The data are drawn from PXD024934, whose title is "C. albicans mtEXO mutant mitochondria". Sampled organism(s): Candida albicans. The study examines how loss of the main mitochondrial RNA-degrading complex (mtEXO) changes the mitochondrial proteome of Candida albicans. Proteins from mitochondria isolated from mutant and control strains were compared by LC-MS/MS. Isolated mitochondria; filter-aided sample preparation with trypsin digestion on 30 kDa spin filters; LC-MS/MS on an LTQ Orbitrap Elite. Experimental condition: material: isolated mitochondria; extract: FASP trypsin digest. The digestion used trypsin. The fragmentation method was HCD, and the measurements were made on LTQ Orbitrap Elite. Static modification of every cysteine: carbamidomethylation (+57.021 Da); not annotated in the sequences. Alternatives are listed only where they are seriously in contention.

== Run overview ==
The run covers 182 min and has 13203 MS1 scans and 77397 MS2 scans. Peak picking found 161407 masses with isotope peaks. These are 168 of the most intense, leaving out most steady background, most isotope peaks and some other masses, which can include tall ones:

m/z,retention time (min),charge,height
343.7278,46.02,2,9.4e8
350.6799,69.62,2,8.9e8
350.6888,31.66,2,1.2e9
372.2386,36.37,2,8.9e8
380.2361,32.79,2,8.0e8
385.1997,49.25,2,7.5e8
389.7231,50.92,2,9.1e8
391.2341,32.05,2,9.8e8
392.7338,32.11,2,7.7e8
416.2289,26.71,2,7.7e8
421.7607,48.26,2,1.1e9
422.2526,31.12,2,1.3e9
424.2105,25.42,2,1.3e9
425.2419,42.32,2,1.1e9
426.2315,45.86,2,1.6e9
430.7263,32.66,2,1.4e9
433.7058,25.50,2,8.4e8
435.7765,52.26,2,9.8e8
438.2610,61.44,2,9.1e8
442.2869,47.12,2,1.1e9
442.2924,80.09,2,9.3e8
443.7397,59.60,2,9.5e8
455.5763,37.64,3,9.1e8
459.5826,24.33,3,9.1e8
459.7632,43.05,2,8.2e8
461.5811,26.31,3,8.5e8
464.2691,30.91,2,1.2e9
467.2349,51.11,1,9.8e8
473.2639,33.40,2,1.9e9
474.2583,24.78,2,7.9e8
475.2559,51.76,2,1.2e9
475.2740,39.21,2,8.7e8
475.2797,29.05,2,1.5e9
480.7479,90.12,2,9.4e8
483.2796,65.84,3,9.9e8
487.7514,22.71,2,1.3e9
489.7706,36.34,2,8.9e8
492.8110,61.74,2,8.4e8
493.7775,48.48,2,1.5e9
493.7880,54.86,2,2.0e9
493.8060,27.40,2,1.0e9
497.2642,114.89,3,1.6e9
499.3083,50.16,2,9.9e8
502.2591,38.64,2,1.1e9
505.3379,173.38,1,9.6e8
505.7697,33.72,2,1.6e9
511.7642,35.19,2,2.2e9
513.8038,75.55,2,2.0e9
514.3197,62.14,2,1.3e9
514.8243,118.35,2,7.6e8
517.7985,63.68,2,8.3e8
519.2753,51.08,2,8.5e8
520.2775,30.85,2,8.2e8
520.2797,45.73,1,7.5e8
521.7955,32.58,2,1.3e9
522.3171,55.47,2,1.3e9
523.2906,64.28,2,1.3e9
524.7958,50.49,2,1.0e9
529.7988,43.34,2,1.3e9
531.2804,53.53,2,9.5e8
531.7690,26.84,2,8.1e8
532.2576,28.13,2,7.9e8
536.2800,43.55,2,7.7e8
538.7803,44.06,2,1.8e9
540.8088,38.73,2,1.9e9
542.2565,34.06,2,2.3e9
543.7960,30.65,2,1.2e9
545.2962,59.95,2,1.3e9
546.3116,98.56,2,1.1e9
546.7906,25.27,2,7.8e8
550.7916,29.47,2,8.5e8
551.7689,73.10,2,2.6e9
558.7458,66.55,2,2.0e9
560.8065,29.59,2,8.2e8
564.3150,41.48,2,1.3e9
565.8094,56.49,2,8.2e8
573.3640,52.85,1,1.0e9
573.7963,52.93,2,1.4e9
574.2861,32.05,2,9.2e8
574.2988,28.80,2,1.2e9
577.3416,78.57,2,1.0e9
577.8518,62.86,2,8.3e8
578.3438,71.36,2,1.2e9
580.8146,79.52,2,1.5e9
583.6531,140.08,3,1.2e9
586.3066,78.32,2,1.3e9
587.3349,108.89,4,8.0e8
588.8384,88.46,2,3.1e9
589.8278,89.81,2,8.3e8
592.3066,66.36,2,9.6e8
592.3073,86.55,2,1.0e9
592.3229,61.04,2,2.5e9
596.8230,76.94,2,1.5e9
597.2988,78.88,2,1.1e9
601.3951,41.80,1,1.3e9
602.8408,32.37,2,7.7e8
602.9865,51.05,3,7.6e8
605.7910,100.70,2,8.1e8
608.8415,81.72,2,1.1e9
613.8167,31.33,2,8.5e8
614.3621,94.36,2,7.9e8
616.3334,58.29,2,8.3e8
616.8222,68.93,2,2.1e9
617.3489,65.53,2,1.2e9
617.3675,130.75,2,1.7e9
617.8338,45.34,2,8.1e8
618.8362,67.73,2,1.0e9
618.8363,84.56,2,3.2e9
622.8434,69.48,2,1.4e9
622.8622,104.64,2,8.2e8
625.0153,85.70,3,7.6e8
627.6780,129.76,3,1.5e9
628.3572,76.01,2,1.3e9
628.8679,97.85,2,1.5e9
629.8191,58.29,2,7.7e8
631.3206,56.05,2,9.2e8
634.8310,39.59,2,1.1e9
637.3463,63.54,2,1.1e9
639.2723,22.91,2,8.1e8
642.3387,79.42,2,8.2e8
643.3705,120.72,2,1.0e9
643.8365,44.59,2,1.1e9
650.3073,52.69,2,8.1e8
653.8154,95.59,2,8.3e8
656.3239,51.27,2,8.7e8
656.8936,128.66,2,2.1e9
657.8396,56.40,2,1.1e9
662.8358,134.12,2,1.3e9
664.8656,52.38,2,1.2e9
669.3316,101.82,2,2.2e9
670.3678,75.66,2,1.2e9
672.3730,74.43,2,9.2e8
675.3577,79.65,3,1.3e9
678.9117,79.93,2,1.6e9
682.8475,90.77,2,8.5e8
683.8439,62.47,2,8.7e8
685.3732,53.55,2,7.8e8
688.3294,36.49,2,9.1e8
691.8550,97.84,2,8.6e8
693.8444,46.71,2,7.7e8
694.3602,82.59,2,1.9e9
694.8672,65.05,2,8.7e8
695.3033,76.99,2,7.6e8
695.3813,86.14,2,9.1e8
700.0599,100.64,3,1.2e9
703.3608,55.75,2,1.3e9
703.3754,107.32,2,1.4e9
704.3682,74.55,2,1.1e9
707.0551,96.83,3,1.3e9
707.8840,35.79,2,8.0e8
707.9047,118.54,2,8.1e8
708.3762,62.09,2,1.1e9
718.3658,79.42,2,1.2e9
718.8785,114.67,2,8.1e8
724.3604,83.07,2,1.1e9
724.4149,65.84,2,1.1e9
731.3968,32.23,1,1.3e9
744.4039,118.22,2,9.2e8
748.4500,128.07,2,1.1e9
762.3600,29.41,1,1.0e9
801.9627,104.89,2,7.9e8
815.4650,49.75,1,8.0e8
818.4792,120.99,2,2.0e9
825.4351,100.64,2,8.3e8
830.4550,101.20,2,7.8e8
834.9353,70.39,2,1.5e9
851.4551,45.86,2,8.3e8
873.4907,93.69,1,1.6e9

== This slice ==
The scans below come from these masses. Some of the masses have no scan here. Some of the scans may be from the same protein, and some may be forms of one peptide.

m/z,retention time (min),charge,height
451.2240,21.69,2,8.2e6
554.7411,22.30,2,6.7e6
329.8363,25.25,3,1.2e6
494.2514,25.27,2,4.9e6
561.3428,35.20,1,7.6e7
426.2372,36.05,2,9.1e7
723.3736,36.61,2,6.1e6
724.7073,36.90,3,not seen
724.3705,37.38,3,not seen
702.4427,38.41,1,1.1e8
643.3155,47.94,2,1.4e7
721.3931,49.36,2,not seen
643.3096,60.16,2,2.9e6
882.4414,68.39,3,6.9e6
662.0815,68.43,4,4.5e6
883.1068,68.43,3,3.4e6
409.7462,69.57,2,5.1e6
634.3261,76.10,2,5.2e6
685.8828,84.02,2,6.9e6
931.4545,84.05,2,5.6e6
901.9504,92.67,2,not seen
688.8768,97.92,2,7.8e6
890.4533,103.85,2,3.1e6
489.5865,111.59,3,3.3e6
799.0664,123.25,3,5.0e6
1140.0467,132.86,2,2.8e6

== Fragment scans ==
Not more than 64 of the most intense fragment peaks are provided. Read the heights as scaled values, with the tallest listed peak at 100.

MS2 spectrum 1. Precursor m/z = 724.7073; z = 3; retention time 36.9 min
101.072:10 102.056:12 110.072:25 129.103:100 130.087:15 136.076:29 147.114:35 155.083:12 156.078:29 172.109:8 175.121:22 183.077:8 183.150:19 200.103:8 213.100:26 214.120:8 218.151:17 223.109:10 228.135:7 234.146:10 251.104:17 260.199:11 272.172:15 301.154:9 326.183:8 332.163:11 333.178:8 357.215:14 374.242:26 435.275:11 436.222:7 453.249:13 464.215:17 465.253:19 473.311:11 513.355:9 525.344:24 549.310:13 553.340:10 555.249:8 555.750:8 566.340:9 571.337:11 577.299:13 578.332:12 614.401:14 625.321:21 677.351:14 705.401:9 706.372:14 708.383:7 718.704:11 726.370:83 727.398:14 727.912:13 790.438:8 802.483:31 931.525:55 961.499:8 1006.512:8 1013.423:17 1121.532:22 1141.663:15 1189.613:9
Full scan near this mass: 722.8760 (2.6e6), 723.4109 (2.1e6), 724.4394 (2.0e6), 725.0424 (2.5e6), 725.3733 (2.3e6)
Fragment annotation: 101.07 a1; 102.06 imm E; 172.11 a2; 175.12 y1; 183.08 b2-NH3; 200.10 b2; 272.17 y2; 301.15 a3; 513.36 y4; 555.25 b10-H2O 2+; 555.75 b10-NH3 2+; 571.34 y10 2+; 614.40 y5; 718.70 p-NH3 3+; 802.48 y7; 931.53 y8; 1013.42 b9-NH3; 1141.66 y10
Candidate: QAEESKNENPIESTTIKPR with an M+1 precursor (prob. 85%); else anything else (prob. 15%)
From: NADH dehydrogenase [ubiquinone] 1 alpha subcomplex subunit (CAALFM_C502990WA, Q5AG55)

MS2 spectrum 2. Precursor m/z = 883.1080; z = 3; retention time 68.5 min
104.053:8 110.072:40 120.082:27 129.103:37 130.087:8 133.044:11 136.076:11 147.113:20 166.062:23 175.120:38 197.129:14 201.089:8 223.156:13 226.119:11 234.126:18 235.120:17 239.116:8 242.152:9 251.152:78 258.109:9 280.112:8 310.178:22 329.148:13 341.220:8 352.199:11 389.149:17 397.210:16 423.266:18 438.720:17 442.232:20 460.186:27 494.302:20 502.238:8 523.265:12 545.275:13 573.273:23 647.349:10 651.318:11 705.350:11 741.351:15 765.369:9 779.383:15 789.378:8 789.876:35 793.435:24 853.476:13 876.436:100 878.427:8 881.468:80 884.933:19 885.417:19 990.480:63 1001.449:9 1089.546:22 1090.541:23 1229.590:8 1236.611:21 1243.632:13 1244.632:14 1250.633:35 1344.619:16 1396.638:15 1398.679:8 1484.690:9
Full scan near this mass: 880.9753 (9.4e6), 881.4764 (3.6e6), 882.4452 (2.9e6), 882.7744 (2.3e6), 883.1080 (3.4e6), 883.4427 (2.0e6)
Fragment annotation: 110.07 imm H; 120.08 imm F; 133.04 imm C(cam); 175.12 y1; 223.16 a2; 251.15 b2; 352.20 b3; 438.72 y7 2+; 442.23 int TKPD; 523.27 y4; 545.28 y9 2+; 651.32 y5; 705.35 b13 2+; 765.37 y20 3+; 779.38 y6; 876.44 y7; 990.48 y8; 1089.55 y9; 1090.54 y9 isotope; 1236.61 y10; 1396.64 y11
Candidate: LHTATKPDSQGLCFVNPQQSNFR with an M+2 precursor (prob. 99%)
From: tRNA-5-taurinomethyluridine 2-sulfurtransferase (CAALFM_C114330WA, A0A1D8PFW8)

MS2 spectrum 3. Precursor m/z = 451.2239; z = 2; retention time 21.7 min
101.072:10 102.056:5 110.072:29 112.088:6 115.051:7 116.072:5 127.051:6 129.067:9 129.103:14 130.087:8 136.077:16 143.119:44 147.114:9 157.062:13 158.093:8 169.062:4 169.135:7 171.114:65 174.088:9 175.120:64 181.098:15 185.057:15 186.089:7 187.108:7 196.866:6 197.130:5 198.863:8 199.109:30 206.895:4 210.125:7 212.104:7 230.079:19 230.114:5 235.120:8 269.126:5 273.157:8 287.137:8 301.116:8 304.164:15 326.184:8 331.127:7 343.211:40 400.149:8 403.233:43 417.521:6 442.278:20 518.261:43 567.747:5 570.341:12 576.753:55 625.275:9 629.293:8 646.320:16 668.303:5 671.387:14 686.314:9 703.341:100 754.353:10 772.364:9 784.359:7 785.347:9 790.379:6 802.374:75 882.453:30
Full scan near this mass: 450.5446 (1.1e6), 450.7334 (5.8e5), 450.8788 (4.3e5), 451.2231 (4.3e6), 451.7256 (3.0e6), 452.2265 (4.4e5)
Fragment annotation: nothing assigned
Candidate: no reliable match

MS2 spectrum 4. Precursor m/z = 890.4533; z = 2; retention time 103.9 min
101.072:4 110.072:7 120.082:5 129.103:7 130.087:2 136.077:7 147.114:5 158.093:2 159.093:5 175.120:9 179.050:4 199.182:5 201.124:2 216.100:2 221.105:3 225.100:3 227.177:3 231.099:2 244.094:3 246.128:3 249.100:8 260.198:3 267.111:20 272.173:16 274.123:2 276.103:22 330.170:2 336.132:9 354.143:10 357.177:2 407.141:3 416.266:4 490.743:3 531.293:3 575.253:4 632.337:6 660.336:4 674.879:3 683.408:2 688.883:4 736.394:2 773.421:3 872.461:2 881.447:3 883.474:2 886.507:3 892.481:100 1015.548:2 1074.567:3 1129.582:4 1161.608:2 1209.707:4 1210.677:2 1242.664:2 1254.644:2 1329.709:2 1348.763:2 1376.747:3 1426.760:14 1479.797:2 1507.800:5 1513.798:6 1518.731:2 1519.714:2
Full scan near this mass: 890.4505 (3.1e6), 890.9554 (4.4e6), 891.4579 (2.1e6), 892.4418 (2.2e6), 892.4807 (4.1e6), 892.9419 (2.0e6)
Fragment annotation: 101.07 imm Q; 110.07 imm H; 158.09 y1-NH3; 175.12 y1; 249.10 b2-H2O; 267.11 b2; 336.13 b3-H2O; 354.14 b3; 357.18 int LNE; 416.27 y3; 531.29 y4; 660.34 y5; 773.42 y6; 881.45 p-H2O 2+; 886.51 y7; 1015.55 y8; 1129.58 y9; 1329.71 y11; 1426.76 y12; 1513.80 y13
Candidate: EHSPSLNELIEDQIR (prob. 99%)
From: NADH dehydrogenase [ubiquinone] 1 alpha subcomplex subunit (CAALFM_C502990WA, Q5AG55)

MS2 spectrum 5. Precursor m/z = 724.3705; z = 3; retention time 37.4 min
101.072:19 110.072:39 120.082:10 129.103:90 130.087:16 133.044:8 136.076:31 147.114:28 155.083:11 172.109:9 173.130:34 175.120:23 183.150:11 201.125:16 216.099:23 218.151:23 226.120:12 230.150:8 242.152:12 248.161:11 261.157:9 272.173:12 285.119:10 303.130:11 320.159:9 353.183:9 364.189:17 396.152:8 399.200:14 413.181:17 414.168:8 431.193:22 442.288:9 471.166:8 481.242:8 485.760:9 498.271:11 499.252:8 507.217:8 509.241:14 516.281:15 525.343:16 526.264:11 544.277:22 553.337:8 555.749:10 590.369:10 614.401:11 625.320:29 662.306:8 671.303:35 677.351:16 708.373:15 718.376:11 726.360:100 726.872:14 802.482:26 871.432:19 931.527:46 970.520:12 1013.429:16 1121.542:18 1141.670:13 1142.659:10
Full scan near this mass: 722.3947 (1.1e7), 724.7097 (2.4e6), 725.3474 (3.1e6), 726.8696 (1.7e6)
Fragment annotation: 101.07 a1; 172.11 a2; 175.12 y1; 272.17 y2; 507.22 b9-NH3 2+; 614.40 y5; 718.38 p-H2O 3+; 802.48 y7; 931.53 y8; 1013.43 b9-NH3; 1141.67 y10
Candidate: QAEESKNENPIESTTIKPR (prob. 90%)
From: NADH dehydrogenase [ubiquinone] 1 alpha subcomplex subunit (CAALFM_C502990WA, Q5AG55)

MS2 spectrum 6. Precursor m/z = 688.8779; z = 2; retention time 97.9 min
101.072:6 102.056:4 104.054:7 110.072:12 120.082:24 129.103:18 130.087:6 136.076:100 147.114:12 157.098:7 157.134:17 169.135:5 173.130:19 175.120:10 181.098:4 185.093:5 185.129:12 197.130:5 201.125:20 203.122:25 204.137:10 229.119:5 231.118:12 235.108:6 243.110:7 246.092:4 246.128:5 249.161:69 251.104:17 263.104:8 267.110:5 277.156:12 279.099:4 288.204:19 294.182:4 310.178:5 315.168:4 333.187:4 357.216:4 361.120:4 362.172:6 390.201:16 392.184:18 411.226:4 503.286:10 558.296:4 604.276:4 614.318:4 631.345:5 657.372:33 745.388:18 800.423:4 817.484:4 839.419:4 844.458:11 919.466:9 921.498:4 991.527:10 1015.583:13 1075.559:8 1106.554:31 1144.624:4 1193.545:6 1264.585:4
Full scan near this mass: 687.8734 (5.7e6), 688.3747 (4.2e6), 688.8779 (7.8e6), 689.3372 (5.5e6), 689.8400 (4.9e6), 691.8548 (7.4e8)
Fragment annotation: 102.06 imm E; 104.05 imm M; 175.12 y1; 203.12 a2; 231.12 b2; 288.20 y2; 817.48 y7; 1015.58 y9; 1144.62 y10
Candidate: MVEPTTSLIDIR with an M+2 precursor (prob. 65%); else anything else (prob. 35%)
From: Ras GTPase activating protein (IRA2, A0A1D8PFE8), if the peptide is right

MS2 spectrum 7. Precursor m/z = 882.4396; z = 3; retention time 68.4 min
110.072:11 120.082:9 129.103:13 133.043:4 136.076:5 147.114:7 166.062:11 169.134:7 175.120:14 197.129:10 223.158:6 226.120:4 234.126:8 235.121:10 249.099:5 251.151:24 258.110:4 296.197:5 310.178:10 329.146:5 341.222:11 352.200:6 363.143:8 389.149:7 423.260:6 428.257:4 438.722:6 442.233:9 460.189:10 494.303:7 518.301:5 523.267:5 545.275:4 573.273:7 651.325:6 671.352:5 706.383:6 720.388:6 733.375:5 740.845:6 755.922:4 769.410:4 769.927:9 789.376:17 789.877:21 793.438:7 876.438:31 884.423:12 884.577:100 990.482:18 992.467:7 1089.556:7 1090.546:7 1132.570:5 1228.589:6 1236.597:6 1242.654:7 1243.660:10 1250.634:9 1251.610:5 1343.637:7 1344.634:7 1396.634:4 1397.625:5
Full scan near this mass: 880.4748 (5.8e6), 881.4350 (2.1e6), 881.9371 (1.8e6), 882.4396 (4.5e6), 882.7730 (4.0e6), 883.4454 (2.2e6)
Fragment annotation: 110.07 imm H; 120.08 imm F; 133.04 imm C(cam); 175.12 y1; 223.16 a2; 251.15 b2; 352.20 b3; 438.72 y7 2+; 442.23 int TKPD; 523.27 y4; 545.28 y9 2+; 651.33 y5; 876.44 y7; 990.48 y8; 1089.56 y9
Candidate: LHTATKPDSQGLCFVNPQQSNFR (prob. 90%)
From: tRNA-5-taurinomethyluridine 2-sulfurtransferase (CAALFM_C114330WA, A0A1D8PFW8)

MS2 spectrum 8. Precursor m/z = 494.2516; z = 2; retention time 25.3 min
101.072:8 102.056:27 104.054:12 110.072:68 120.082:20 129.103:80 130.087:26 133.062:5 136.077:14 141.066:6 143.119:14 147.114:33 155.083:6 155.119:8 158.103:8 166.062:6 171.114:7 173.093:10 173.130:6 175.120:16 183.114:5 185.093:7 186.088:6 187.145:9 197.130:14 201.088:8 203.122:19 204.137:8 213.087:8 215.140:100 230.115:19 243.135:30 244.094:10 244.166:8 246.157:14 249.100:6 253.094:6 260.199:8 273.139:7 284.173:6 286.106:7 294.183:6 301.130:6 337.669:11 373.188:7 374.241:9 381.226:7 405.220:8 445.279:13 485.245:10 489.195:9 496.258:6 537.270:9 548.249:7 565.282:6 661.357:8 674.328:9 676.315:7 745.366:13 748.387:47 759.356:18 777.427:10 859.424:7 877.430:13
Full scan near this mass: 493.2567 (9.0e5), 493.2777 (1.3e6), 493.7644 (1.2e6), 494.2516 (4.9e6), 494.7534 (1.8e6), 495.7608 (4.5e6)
Fragment annotation: 101.07 imm Q; 102.06 a1; 110.07 imm H; 120.08 imm F; 129.10 y1-H2O; 130.09 y1-NH3; 147.11 y1; 215.14 a2; 243.14 b2; 244.09 int DQ; 253.09 int HD; 294.18 y2; 337.67 y5 2+; 373.19 y6 2+; 485.25 p-H2O 2+; 537.27 y4; 548.25 b5-H2O; 674.33 y5; 676.32 b6-H2O; 745.37 y6
Candidate: ELAHDQFK (prob. 99%)
From: tRNA-5-taurinomethyluridine 2-sulfurtransferase (CAALFM_C114330WA, A0A1D8PFW8)

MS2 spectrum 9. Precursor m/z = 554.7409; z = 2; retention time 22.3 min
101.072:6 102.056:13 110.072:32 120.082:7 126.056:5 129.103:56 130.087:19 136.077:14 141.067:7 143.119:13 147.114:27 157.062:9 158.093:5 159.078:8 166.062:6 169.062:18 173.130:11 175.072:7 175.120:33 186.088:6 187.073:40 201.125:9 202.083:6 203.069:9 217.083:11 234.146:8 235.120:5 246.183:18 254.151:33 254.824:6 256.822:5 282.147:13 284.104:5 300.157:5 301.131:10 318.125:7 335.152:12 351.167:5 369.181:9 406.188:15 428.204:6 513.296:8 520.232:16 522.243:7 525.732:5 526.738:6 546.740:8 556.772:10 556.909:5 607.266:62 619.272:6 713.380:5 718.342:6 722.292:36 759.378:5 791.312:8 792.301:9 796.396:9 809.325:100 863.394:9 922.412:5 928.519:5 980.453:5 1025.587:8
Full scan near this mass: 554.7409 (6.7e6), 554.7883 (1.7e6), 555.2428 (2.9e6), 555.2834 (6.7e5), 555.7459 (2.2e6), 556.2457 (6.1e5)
Fragment annotation: 102.06 a1; 158.09 y1-NH3; 159.08 a2; 169.06 b2-H2O; 173.13 int IS-CO; 175.07 int SD-CO; 175.12 y1; 186.09 int NA; 187.07 b2; 201.13 int IS; 202.08 int SN; 203.07 int SD; 282.15 b3-H2O; 300.16 b3; 318.13 y2-NH3; 335.15 y2; 369.18 b4-H2O; 406.19 y3; 520.23 y4; 607.27 y5; 722.29 y6; 791.31 y7-H2O; 792.30 y7-NH3; 809.33 y7; 922.41 y8
Candidate: EGISDSNACR (prob. 99%)
From: Ras GTPase activating protein (IRA2, A0A1D8PFE8)

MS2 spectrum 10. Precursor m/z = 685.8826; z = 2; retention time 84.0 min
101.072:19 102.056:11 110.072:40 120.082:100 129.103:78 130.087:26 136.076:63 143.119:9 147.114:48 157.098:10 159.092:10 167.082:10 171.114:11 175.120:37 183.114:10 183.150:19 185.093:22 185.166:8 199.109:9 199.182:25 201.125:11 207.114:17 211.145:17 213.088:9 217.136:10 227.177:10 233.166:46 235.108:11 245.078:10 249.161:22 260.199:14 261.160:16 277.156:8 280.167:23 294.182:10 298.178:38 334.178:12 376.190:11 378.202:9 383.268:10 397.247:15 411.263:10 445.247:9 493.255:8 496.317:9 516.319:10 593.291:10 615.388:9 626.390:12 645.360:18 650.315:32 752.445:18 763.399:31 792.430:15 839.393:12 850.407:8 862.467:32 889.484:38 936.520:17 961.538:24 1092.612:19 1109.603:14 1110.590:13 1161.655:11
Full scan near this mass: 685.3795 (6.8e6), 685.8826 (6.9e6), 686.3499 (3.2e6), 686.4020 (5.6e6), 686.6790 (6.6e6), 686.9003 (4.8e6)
Fragment annotation: 101.07 imm Q; 102.06 imm E; 110.07 imm H; 120.08 imm F; 129.10 y1-H2O; 130.09 y1-NH3; 147.11 y1; 233.17 a2; 260.20 y2; 261.16 b2; 376.19 b3; 493.26 int IHQN; 615.39 y5; 752.45 y6; 1109.60 y9
Candidate: FLDEIHQNLIK with an M+1 precursor (prob. 99%)
From: Ras GTPase activating protein (IRA2, A0A1D8PFE8)

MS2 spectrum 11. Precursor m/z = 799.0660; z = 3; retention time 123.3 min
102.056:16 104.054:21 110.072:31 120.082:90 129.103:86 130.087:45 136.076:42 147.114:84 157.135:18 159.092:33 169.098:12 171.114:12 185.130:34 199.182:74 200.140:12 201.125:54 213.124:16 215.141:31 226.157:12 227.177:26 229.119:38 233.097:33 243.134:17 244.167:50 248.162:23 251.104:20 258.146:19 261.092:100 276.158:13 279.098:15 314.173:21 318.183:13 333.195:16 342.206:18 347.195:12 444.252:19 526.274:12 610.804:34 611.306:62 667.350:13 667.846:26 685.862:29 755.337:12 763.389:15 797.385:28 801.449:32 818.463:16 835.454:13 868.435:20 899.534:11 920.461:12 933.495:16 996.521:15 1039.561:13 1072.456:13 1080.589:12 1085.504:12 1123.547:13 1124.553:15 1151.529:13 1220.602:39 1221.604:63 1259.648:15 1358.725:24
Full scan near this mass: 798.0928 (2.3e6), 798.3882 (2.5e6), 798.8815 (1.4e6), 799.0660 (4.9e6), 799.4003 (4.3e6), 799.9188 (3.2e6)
Fragment annotation: 102.06 imm E; 104.05 imm M; 120.08 imm F; 129.10 y1-H2O; 130.09 y1-NH3; 147.11 y1; 199.18 a2; 227.18 b2; 248.16 y2; 342.21 b3; 526.27 y4; 755.34 y6; 797.39 y13-H2O 2+; 868.44 y7; 996.52 y8
Candidate: LLDTNNLDEEEIKLNDFMTK (prob. 90%)
From: Ras GTPase activating protein (IRA2, A0A1D8PFE8)

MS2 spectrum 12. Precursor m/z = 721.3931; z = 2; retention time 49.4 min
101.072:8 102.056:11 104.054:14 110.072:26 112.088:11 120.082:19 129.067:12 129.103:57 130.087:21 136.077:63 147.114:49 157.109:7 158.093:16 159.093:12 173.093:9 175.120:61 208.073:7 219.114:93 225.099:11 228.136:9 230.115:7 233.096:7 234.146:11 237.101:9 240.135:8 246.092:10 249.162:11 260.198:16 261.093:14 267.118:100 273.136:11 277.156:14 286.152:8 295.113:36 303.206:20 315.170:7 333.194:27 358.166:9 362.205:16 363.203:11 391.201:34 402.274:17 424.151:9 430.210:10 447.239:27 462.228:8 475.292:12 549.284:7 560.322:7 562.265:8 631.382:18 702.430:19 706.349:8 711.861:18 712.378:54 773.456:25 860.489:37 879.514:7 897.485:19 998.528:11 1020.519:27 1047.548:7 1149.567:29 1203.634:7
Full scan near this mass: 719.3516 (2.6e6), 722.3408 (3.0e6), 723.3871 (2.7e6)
Fragment annotation: nothing assigned
Candidate: none found
Several fragments fit a peptide of similar m/z: YMECSAATQVGVK/2 at m/z 722.34, with 147.11 y1; 295.11 b2; 402.27 y4; 424.15 b3; 631.38 y6; 773.46 y8; 860.49 y9; 1020.52 y10

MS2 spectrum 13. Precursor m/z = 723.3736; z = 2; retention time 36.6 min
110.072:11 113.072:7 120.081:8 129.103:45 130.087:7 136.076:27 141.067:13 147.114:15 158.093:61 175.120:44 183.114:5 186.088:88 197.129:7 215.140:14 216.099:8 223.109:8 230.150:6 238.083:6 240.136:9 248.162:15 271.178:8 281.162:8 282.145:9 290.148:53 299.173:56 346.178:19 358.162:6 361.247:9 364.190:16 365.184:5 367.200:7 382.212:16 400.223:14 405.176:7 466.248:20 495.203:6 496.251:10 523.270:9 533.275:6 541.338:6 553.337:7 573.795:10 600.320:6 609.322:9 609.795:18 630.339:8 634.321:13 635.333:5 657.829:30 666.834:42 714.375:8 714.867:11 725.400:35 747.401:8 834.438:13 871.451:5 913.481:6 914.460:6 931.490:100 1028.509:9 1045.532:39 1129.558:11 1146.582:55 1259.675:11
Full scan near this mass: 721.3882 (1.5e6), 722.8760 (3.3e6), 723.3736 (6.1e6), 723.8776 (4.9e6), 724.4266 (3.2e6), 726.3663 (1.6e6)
Fragment annotation: 158.09 a2; 175.12 y1; 186.09 b2; 197.13 int LT-H2O; 215.14 int LT; 216.10 int TN; 230.15 int TK; 271.18 a3; 281.16 b3-H2O; 282.15 b3-NH3; 290.15 y2; 299.17 b3; 382.21 b4-H2O; 400.22 b4; 405.18 y3; 466.25 y8 2+; 496.25 b5-H2O; 523.27 y9 2+; 533.28 y4; 573.80 y10 2+; 630.34 y11 2+; 634.32 y5; 747.40 y6; 834.44 y7; 913.48 y8-H2O; 914.46 y8-NH3; 931.49 y8; 1028.51 y9-NH3; 1045.53 y9; 1129.56 y10-NH3; 1146.58 y10; 1259.68 y11
Candidate: NALTNPSLTKDDR with an M+1 precursor (prob. 90%)
From: ATP synthase subunit 5, mitochondrial (ATP5, Q5A7P7)

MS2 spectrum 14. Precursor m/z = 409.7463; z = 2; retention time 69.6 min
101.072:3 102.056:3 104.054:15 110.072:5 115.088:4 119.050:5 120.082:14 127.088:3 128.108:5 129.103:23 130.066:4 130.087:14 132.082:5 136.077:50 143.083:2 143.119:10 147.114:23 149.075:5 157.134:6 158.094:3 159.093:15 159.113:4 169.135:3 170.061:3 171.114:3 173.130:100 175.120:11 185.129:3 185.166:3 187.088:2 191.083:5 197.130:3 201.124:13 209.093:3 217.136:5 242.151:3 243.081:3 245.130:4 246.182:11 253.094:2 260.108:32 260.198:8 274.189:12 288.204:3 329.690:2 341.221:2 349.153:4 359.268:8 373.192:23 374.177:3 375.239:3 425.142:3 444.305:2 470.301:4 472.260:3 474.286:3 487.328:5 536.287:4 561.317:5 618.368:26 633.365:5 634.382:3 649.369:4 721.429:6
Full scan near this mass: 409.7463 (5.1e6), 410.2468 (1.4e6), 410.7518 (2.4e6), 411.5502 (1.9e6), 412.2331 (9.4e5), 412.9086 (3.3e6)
Fragment annotation: 101.07 imm Q; 104.05 imm M; 129.10 y1-H2O; 130.09 y1-NH3; 147.11 y1; 173.13 a2; 201.12 b2; 246.18 y2; 341.22 int QLV; 359.27 y3; 373.19 int LMQ; 470.30 y4-NH3; 472.26 int MQLV; 487.33 y4; 618.37 y5
Candidate: SLMQLVK (prob. 99%)
From: Ras GTPase activating protein (IRA2, A0A1D8PFE8)

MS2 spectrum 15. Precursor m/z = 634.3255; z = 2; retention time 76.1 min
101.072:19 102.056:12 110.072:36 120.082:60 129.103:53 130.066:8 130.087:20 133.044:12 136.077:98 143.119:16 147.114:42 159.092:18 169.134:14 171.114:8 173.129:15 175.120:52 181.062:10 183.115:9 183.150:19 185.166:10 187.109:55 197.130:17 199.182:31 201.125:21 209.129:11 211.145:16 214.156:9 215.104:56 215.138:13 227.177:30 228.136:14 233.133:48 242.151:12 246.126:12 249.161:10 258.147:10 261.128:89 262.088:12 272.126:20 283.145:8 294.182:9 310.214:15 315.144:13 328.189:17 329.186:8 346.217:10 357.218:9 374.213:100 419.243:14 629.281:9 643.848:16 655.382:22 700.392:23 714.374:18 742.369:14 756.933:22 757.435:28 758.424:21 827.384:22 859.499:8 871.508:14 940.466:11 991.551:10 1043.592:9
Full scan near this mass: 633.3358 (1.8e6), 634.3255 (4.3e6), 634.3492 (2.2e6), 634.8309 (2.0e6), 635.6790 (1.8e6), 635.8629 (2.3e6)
Fragment annotation: 102.06 imm E; 129.10 y1-H2O; 130.09 y1-NH3; 136.08 imm Y; 147.11 y1; 187.11 a2; 215.10 b2; 258.15 y2-H2O; 328.19 b3; 827.38 y7; 940.47 y8
Candidate: DVLLYDATTEK (prob. 90%)
From: Ras GTPase activating protein (IRA2, A0A1D8PFE8)

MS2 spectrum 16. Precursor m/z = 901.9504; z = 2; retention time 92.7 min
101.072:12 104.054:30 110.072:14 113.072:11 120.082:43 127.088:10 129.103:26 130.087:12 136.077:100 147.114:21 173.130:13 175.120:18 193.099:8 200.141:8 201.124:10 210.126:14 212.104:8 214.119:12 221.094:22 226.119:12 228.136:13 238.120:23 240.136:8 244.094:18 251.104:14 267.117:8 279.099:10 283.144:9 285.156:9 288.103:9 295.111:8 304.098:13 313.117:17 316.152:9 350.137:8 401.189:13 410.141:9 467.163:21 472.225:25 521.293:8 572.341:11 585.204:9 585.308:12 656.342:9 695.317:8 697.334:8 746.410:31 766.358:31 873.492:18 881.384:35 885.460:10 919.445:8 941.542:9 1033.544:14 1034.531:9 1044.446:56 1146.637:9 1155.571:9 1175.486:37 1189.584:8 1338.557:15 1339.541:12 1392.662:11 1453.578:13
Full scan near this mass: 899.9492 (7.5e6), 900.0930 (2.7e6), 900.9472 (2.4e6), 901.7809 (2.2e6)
Fragment annotation: 101.07 imm Q; 129.10 y1-H2O; 130.09 y1-NH3; 136.08 imm Y; 147.11 y1; 244.09 b2; 313.12 b3-H2O; 521.29 y5; 746.41 y7; 1033.54 y10; 1146.64 y11
Candidate: DQSYYLSSIPQSSLSK (prob. 80%); else anything else (prob. 20%)
From: tRNA-5-taurinomethyluridine 2-sulfurtransferase (CAALFM_C114330WA, A0A1D8PFW8), if the peptide is right

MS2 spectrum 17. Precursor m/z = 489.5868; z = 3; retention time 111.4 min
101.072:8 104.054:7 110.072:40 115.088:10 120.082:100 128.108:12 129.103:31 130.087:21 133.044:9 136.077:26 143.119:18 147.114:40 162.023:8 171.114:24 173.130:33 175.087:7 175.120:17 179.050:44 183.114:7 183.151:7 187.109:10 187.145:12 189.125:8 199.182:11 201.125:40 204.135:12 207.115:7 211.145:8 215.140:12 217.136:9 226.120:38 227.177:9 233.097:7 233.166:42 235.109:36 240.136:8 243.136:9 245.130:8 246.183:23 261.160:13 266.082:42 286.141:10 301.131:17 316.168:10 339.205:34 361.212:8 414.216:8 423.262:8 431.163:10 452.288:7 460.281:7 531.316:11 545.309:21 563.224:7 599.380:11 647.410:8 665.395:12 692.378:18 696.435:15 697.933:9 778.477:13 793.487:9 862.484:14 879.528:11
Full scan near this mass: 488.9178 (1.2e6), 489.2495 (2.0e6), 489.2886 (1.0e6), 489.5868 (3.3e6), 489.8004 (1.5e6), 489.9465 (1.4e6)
Fragment annotation: nothing assigned
Candidate: no reliable match

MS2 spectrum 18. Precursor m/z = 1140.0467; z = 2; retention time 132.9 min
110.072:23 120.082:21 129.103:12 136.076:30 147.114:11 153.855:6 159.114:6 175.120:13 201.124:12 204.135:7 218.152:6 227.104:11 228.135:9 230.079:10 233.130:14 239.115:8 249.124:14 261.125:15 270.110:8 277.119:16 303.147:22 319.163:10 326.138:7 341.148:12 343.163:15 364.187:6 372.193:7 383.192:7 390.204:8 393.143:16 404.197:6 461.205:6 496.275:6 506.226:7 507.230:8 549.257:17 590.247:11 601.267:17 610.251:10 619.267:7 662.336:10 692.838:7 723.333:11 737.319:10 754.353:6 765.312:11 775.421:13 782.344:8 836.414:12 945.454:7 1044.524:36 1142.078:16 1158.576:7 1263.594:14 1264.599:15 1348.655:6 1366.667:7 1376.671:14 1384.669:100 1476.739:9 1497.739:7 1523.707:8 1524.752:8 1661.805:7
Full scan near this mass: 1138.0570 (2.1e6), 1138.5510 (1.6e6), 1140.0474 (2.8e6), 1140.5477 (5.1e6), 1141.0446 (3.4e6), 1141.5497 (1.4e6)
Fragment annotation: 120.08 imm F; 129.10 y1-H2O; 136.08 imm Y; 147.11 y1; 204.14 y2; 227.10 int PE; 228.14 int LN; 230.08 int ND; 249.12 a2; 270.11 int PGD; 277.12 b2; 319.16 y3; 341.15 int PEN; 343.16 int LND; 372.19 b3-H2O; 383.19 int PGDI; 390.20 b3; 393.14 int NDY; 506.23 int LNDY; 549.26 y5; 601.27 b5-H2O; 610.25 int PENPGD; 619.27 b5; 662.34 y6; 692.84 y13 2+; 765.31 b6-NH3; 775.42 y7; 782.34 b6; 945.45 y17 2+; 1044.52 y10; 1158.58 y11; 1366.67 y13-H2O; 1384.67 y13; 1497.74 y14
Candidate: EFLNDYIPENPGDIITEDGK (prob. 99%)
From: tRNA-5-taurinomethyluridine 2-sulfurtransferase (CAALFM_C114330WA, A0A1D8PFW8)

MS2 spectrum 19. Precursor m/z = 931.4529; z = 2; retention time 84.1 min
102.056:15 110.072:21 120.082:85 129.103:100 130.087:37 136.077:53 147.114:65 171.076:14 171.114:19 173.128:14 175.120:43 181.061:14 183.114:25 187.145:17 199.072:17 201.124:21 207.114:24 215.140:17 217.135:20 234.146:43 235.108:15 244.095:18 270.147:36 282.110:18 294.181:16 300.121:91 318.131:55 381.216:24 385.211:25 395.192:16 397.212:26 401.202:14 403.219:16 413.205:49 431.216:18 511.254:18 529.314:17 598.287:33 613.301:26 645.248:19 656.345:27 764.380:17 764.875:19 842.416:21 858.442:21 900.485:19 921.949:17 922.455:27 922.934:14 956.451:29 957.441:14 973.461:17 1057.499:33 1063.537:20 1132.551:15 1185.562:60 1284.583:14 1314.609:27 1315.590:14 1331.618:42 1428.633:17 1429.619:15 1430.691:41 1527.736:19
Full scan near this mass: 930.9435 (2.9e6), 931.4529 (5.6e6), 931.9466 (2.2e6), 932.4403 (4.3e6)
Fragment annotation: 102.06 a1; 120.08 imm F; 129.10 y1-H2O; 130.09 y1-NH3; 136.08 imm Y; 147.11 y1; 173.13 int LS-CO; 183.11 int LS-H2O; 187.15 int TI-CO; 199.07 b2-H2O; 201.12 int LS; 215.14 int TI; 234.15 y2; 300.12 b3-H2O; 318.13 b3; 397.21 y3; 403.22 a4; 413.21 b4-H2O; 431.22 b4; 511.25 y4; 598.29 y5; 858.44 y7; 921.95 p-H2O 2+; 922.46 p-H2O 2+ isotope; 956.45 y8-NH3; 973.46 y8; 1331.62 y11; 1430.69 y12
Candidate: ESTIVDDKDFLSNYSK with an M+1 precursor (prob. 99%)
From: Ras GTPase activating protein (IRA2, A0A1D8PFE8)

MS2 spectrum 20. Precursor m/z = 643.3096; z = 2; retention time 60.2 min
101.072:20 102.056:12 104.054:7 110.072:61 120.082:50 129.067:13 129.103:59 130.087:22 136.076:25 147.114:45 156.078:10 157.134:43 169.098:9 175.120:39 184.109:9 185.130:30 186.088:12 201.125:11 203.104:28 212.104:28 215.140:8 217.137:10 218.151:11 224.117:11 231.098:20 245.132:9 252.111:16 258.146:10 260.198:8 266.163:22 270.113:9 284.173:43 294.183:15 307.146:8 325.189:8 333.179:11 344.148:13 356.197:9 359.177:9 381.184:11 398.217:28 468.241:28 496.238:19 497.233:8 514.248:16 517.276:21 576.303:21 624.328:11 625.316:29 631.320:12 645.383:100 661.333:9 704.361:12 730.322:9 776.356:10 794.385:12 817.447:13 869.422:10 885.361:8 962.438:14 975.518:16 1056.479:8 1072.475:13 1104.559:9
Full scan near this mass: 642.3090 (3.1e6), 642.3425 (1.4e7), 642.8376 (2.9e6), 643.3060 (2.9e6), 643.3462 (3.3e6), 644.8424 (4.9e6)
Fragment annotation: 101.07 imm Q; 102.06 imm E; 120.08 imm F; 129.10 y1-H2O; 130.09 y1-NH3; 136.08 imm Y; 147.11 y1; 203.10 a2; 231.10 b2; 258.15 y2-NH3
Candidate: TEELNFYNQK (prob. 60%); else anything else (prob. 40%)
From: Ras GTPase activating protein (IRA2, A0A1D8PFE8), if the peptide is right

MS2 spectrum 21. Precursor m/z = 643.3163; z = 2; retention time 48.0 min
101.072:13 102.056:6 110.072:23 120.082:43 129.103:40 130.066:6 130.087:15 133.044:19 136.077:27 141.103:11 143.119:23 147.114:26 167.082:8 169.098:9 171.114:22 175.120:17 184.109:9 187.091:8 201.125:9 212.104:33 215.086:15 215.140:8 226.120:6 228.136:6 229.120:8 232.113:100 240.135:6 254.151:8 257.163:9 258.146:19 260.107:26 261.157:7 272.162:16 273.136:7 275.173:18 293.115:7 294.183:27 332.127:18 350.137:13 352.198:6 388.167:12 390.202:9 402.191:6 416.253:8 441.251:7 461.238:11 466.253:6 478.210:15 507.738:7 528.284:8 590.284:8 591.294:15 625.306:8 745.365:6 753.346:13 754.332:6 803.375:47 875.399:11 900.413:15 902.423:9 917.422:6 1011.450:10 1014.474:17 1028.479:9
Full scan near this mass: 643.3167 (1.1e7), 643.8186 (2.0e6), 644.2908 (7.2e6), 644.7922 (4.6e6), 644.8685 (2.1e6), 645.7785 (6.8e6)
Fragment annotation: 129.10 y1-H2O; 130.09 y1-NH3; 133.04 imm C(cam); 143.12 a2; 147.11 y1; 171.11 b2; 254.15 b3-H2O; 261.16 y2; 272.16 b3; 402.19 y7 2+; 478.21 y4; 507.74 y9 2+; 591.29 y5; 803.38 y7; 917.42 y8; 1014.47 y9
Candidate: GLTPNPDIGCNK (prob. 99%)
From: tRNA-5-taurinomethyluridine 2-sulfurtransferase (CAALFM_C114330WA, A0A1D8PFW8)

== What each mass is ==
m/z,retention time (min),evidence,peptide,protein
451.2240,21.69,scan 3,no label,-
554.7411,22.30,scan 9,EGISDSNACR,IRA2
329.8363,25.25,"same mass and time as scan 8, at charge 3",ELAHDQFK,tRNA-5-taurinomethyluridine 2-sulfurtransferase (A0A1D8PFW8)
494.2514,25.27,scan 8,ELAHDQFK,tRNA-5-taurinomethyluridine 2-sulfurtransferase (A0A1D8PFW8)
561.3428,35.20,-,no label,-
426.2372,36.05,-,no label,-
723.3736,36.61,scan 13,NALTNPSLTKDDR with an M+1 precursor,ATP5
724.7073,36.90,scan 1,QAEESKNENPIESTTIKPR with an M+1 precursor,NADH dehydrogenase [ubiquinone] 1 alpha subcomplex subunit (Q5AG55)
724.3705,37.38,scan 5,QAEESKNENPIESTTIKPR,NADH dehydrogenase [ubiquinone] 1 alpha subcomplex subunit (Q5AG55)
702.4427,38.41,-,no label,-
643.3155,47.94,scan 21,GLTPNPDIGCNK,tRNA-5-taurinomethyluridine 2-sulfurtransferase (A0A1D8PFW8)
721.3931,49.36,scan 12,no label,-
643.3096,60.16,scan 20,TEELNFYNQK (uncertain),"IRA2, if the peptide is right"
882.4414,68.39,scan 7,LHTATKPDSQGLCFVNPQQSNFR,tRNA-5-taurinomethyluridine 2-sulfurtransferase (A0A1D8PFW8)
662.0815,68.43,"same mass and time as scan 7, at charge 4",LHTATKPDSQGLCFVNPQQSNFR,tRNA-5-taurinomethyluridine 2-sulfurtransferase (A0A1D8PFW8)
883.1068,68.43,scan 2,LHTATKPDSQGLCFVNPQQSNFR with an M+2 precursor,tRNA-5-taurinomethyluridine 2-sulfurtransferase (A0A1D8PFW8)
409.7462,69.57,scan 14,SLMQLVK,IRA2
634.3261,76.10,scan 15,DVLLYDATTEK,IRA2
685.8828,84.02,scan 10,FLDEIHQNLIK with an M+1 precursor,IRA2
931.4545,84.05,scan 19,ESTIVDDKDFLSNYSK with an M+1 precursor,IRA2
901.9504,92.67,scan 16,DQSYYLSSIPQSSLSK (uncertain),"tRNA-5-taurinomethyluridine 2-sulfurtransferase (A0A1D8PFW8), if the peptide is right"
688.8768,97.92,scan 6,MVEPTTSLIDIR with an M+2 precursor (uncertain),"IRA2, if the peptide is right"
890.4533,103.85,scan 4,EHSPSLNELIEDQIR,NADH dehydrogenase [ubiquinone] 1 alpha subcomplex subunit (Q5AG55)
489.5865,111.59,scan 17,no label,-
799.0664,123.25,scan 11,LLDTNNLDEEEIKLNDFMTK,IRA2
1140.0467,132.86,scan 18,EFLNDYIPENPGDIITEDGK,tRNA-5-taurinomethyluridine 2-sulfurtransferase (A0A1D8PFW8)

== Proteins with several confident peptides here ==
- Scans 1, 4 and 5: 2 peptides of NADH dehydrogenase [ubiquinone] 1 alpha subcomplex subunit (CAALFM_C502990WA, Q5AG55). These scans cover residues 86-100 and 165-183 of its 184 residues.
- Scans 2, 7, 8, 18 and 21: 4 peptides of tRNA-5-taurinomethyluridine 2-sulfurtransferase (CAALFM_C114330WA, A0A1D8PFW8). These scans cover residues 142-153 and 235-285 of its 423 residues. Scan 16 may belong here too.
- Scans 9, 10, 11, 14, 15 and 19: 6 peptides of Ras GTPase activating protein (IRA2, A0A1D8PFE8). These scans cover residues 112-127, 425-435, 1450-1456, 1582-1601, 1766-1776 and 2273-2282 of its 2643 residues. Scans 6 and 20 may belong here too.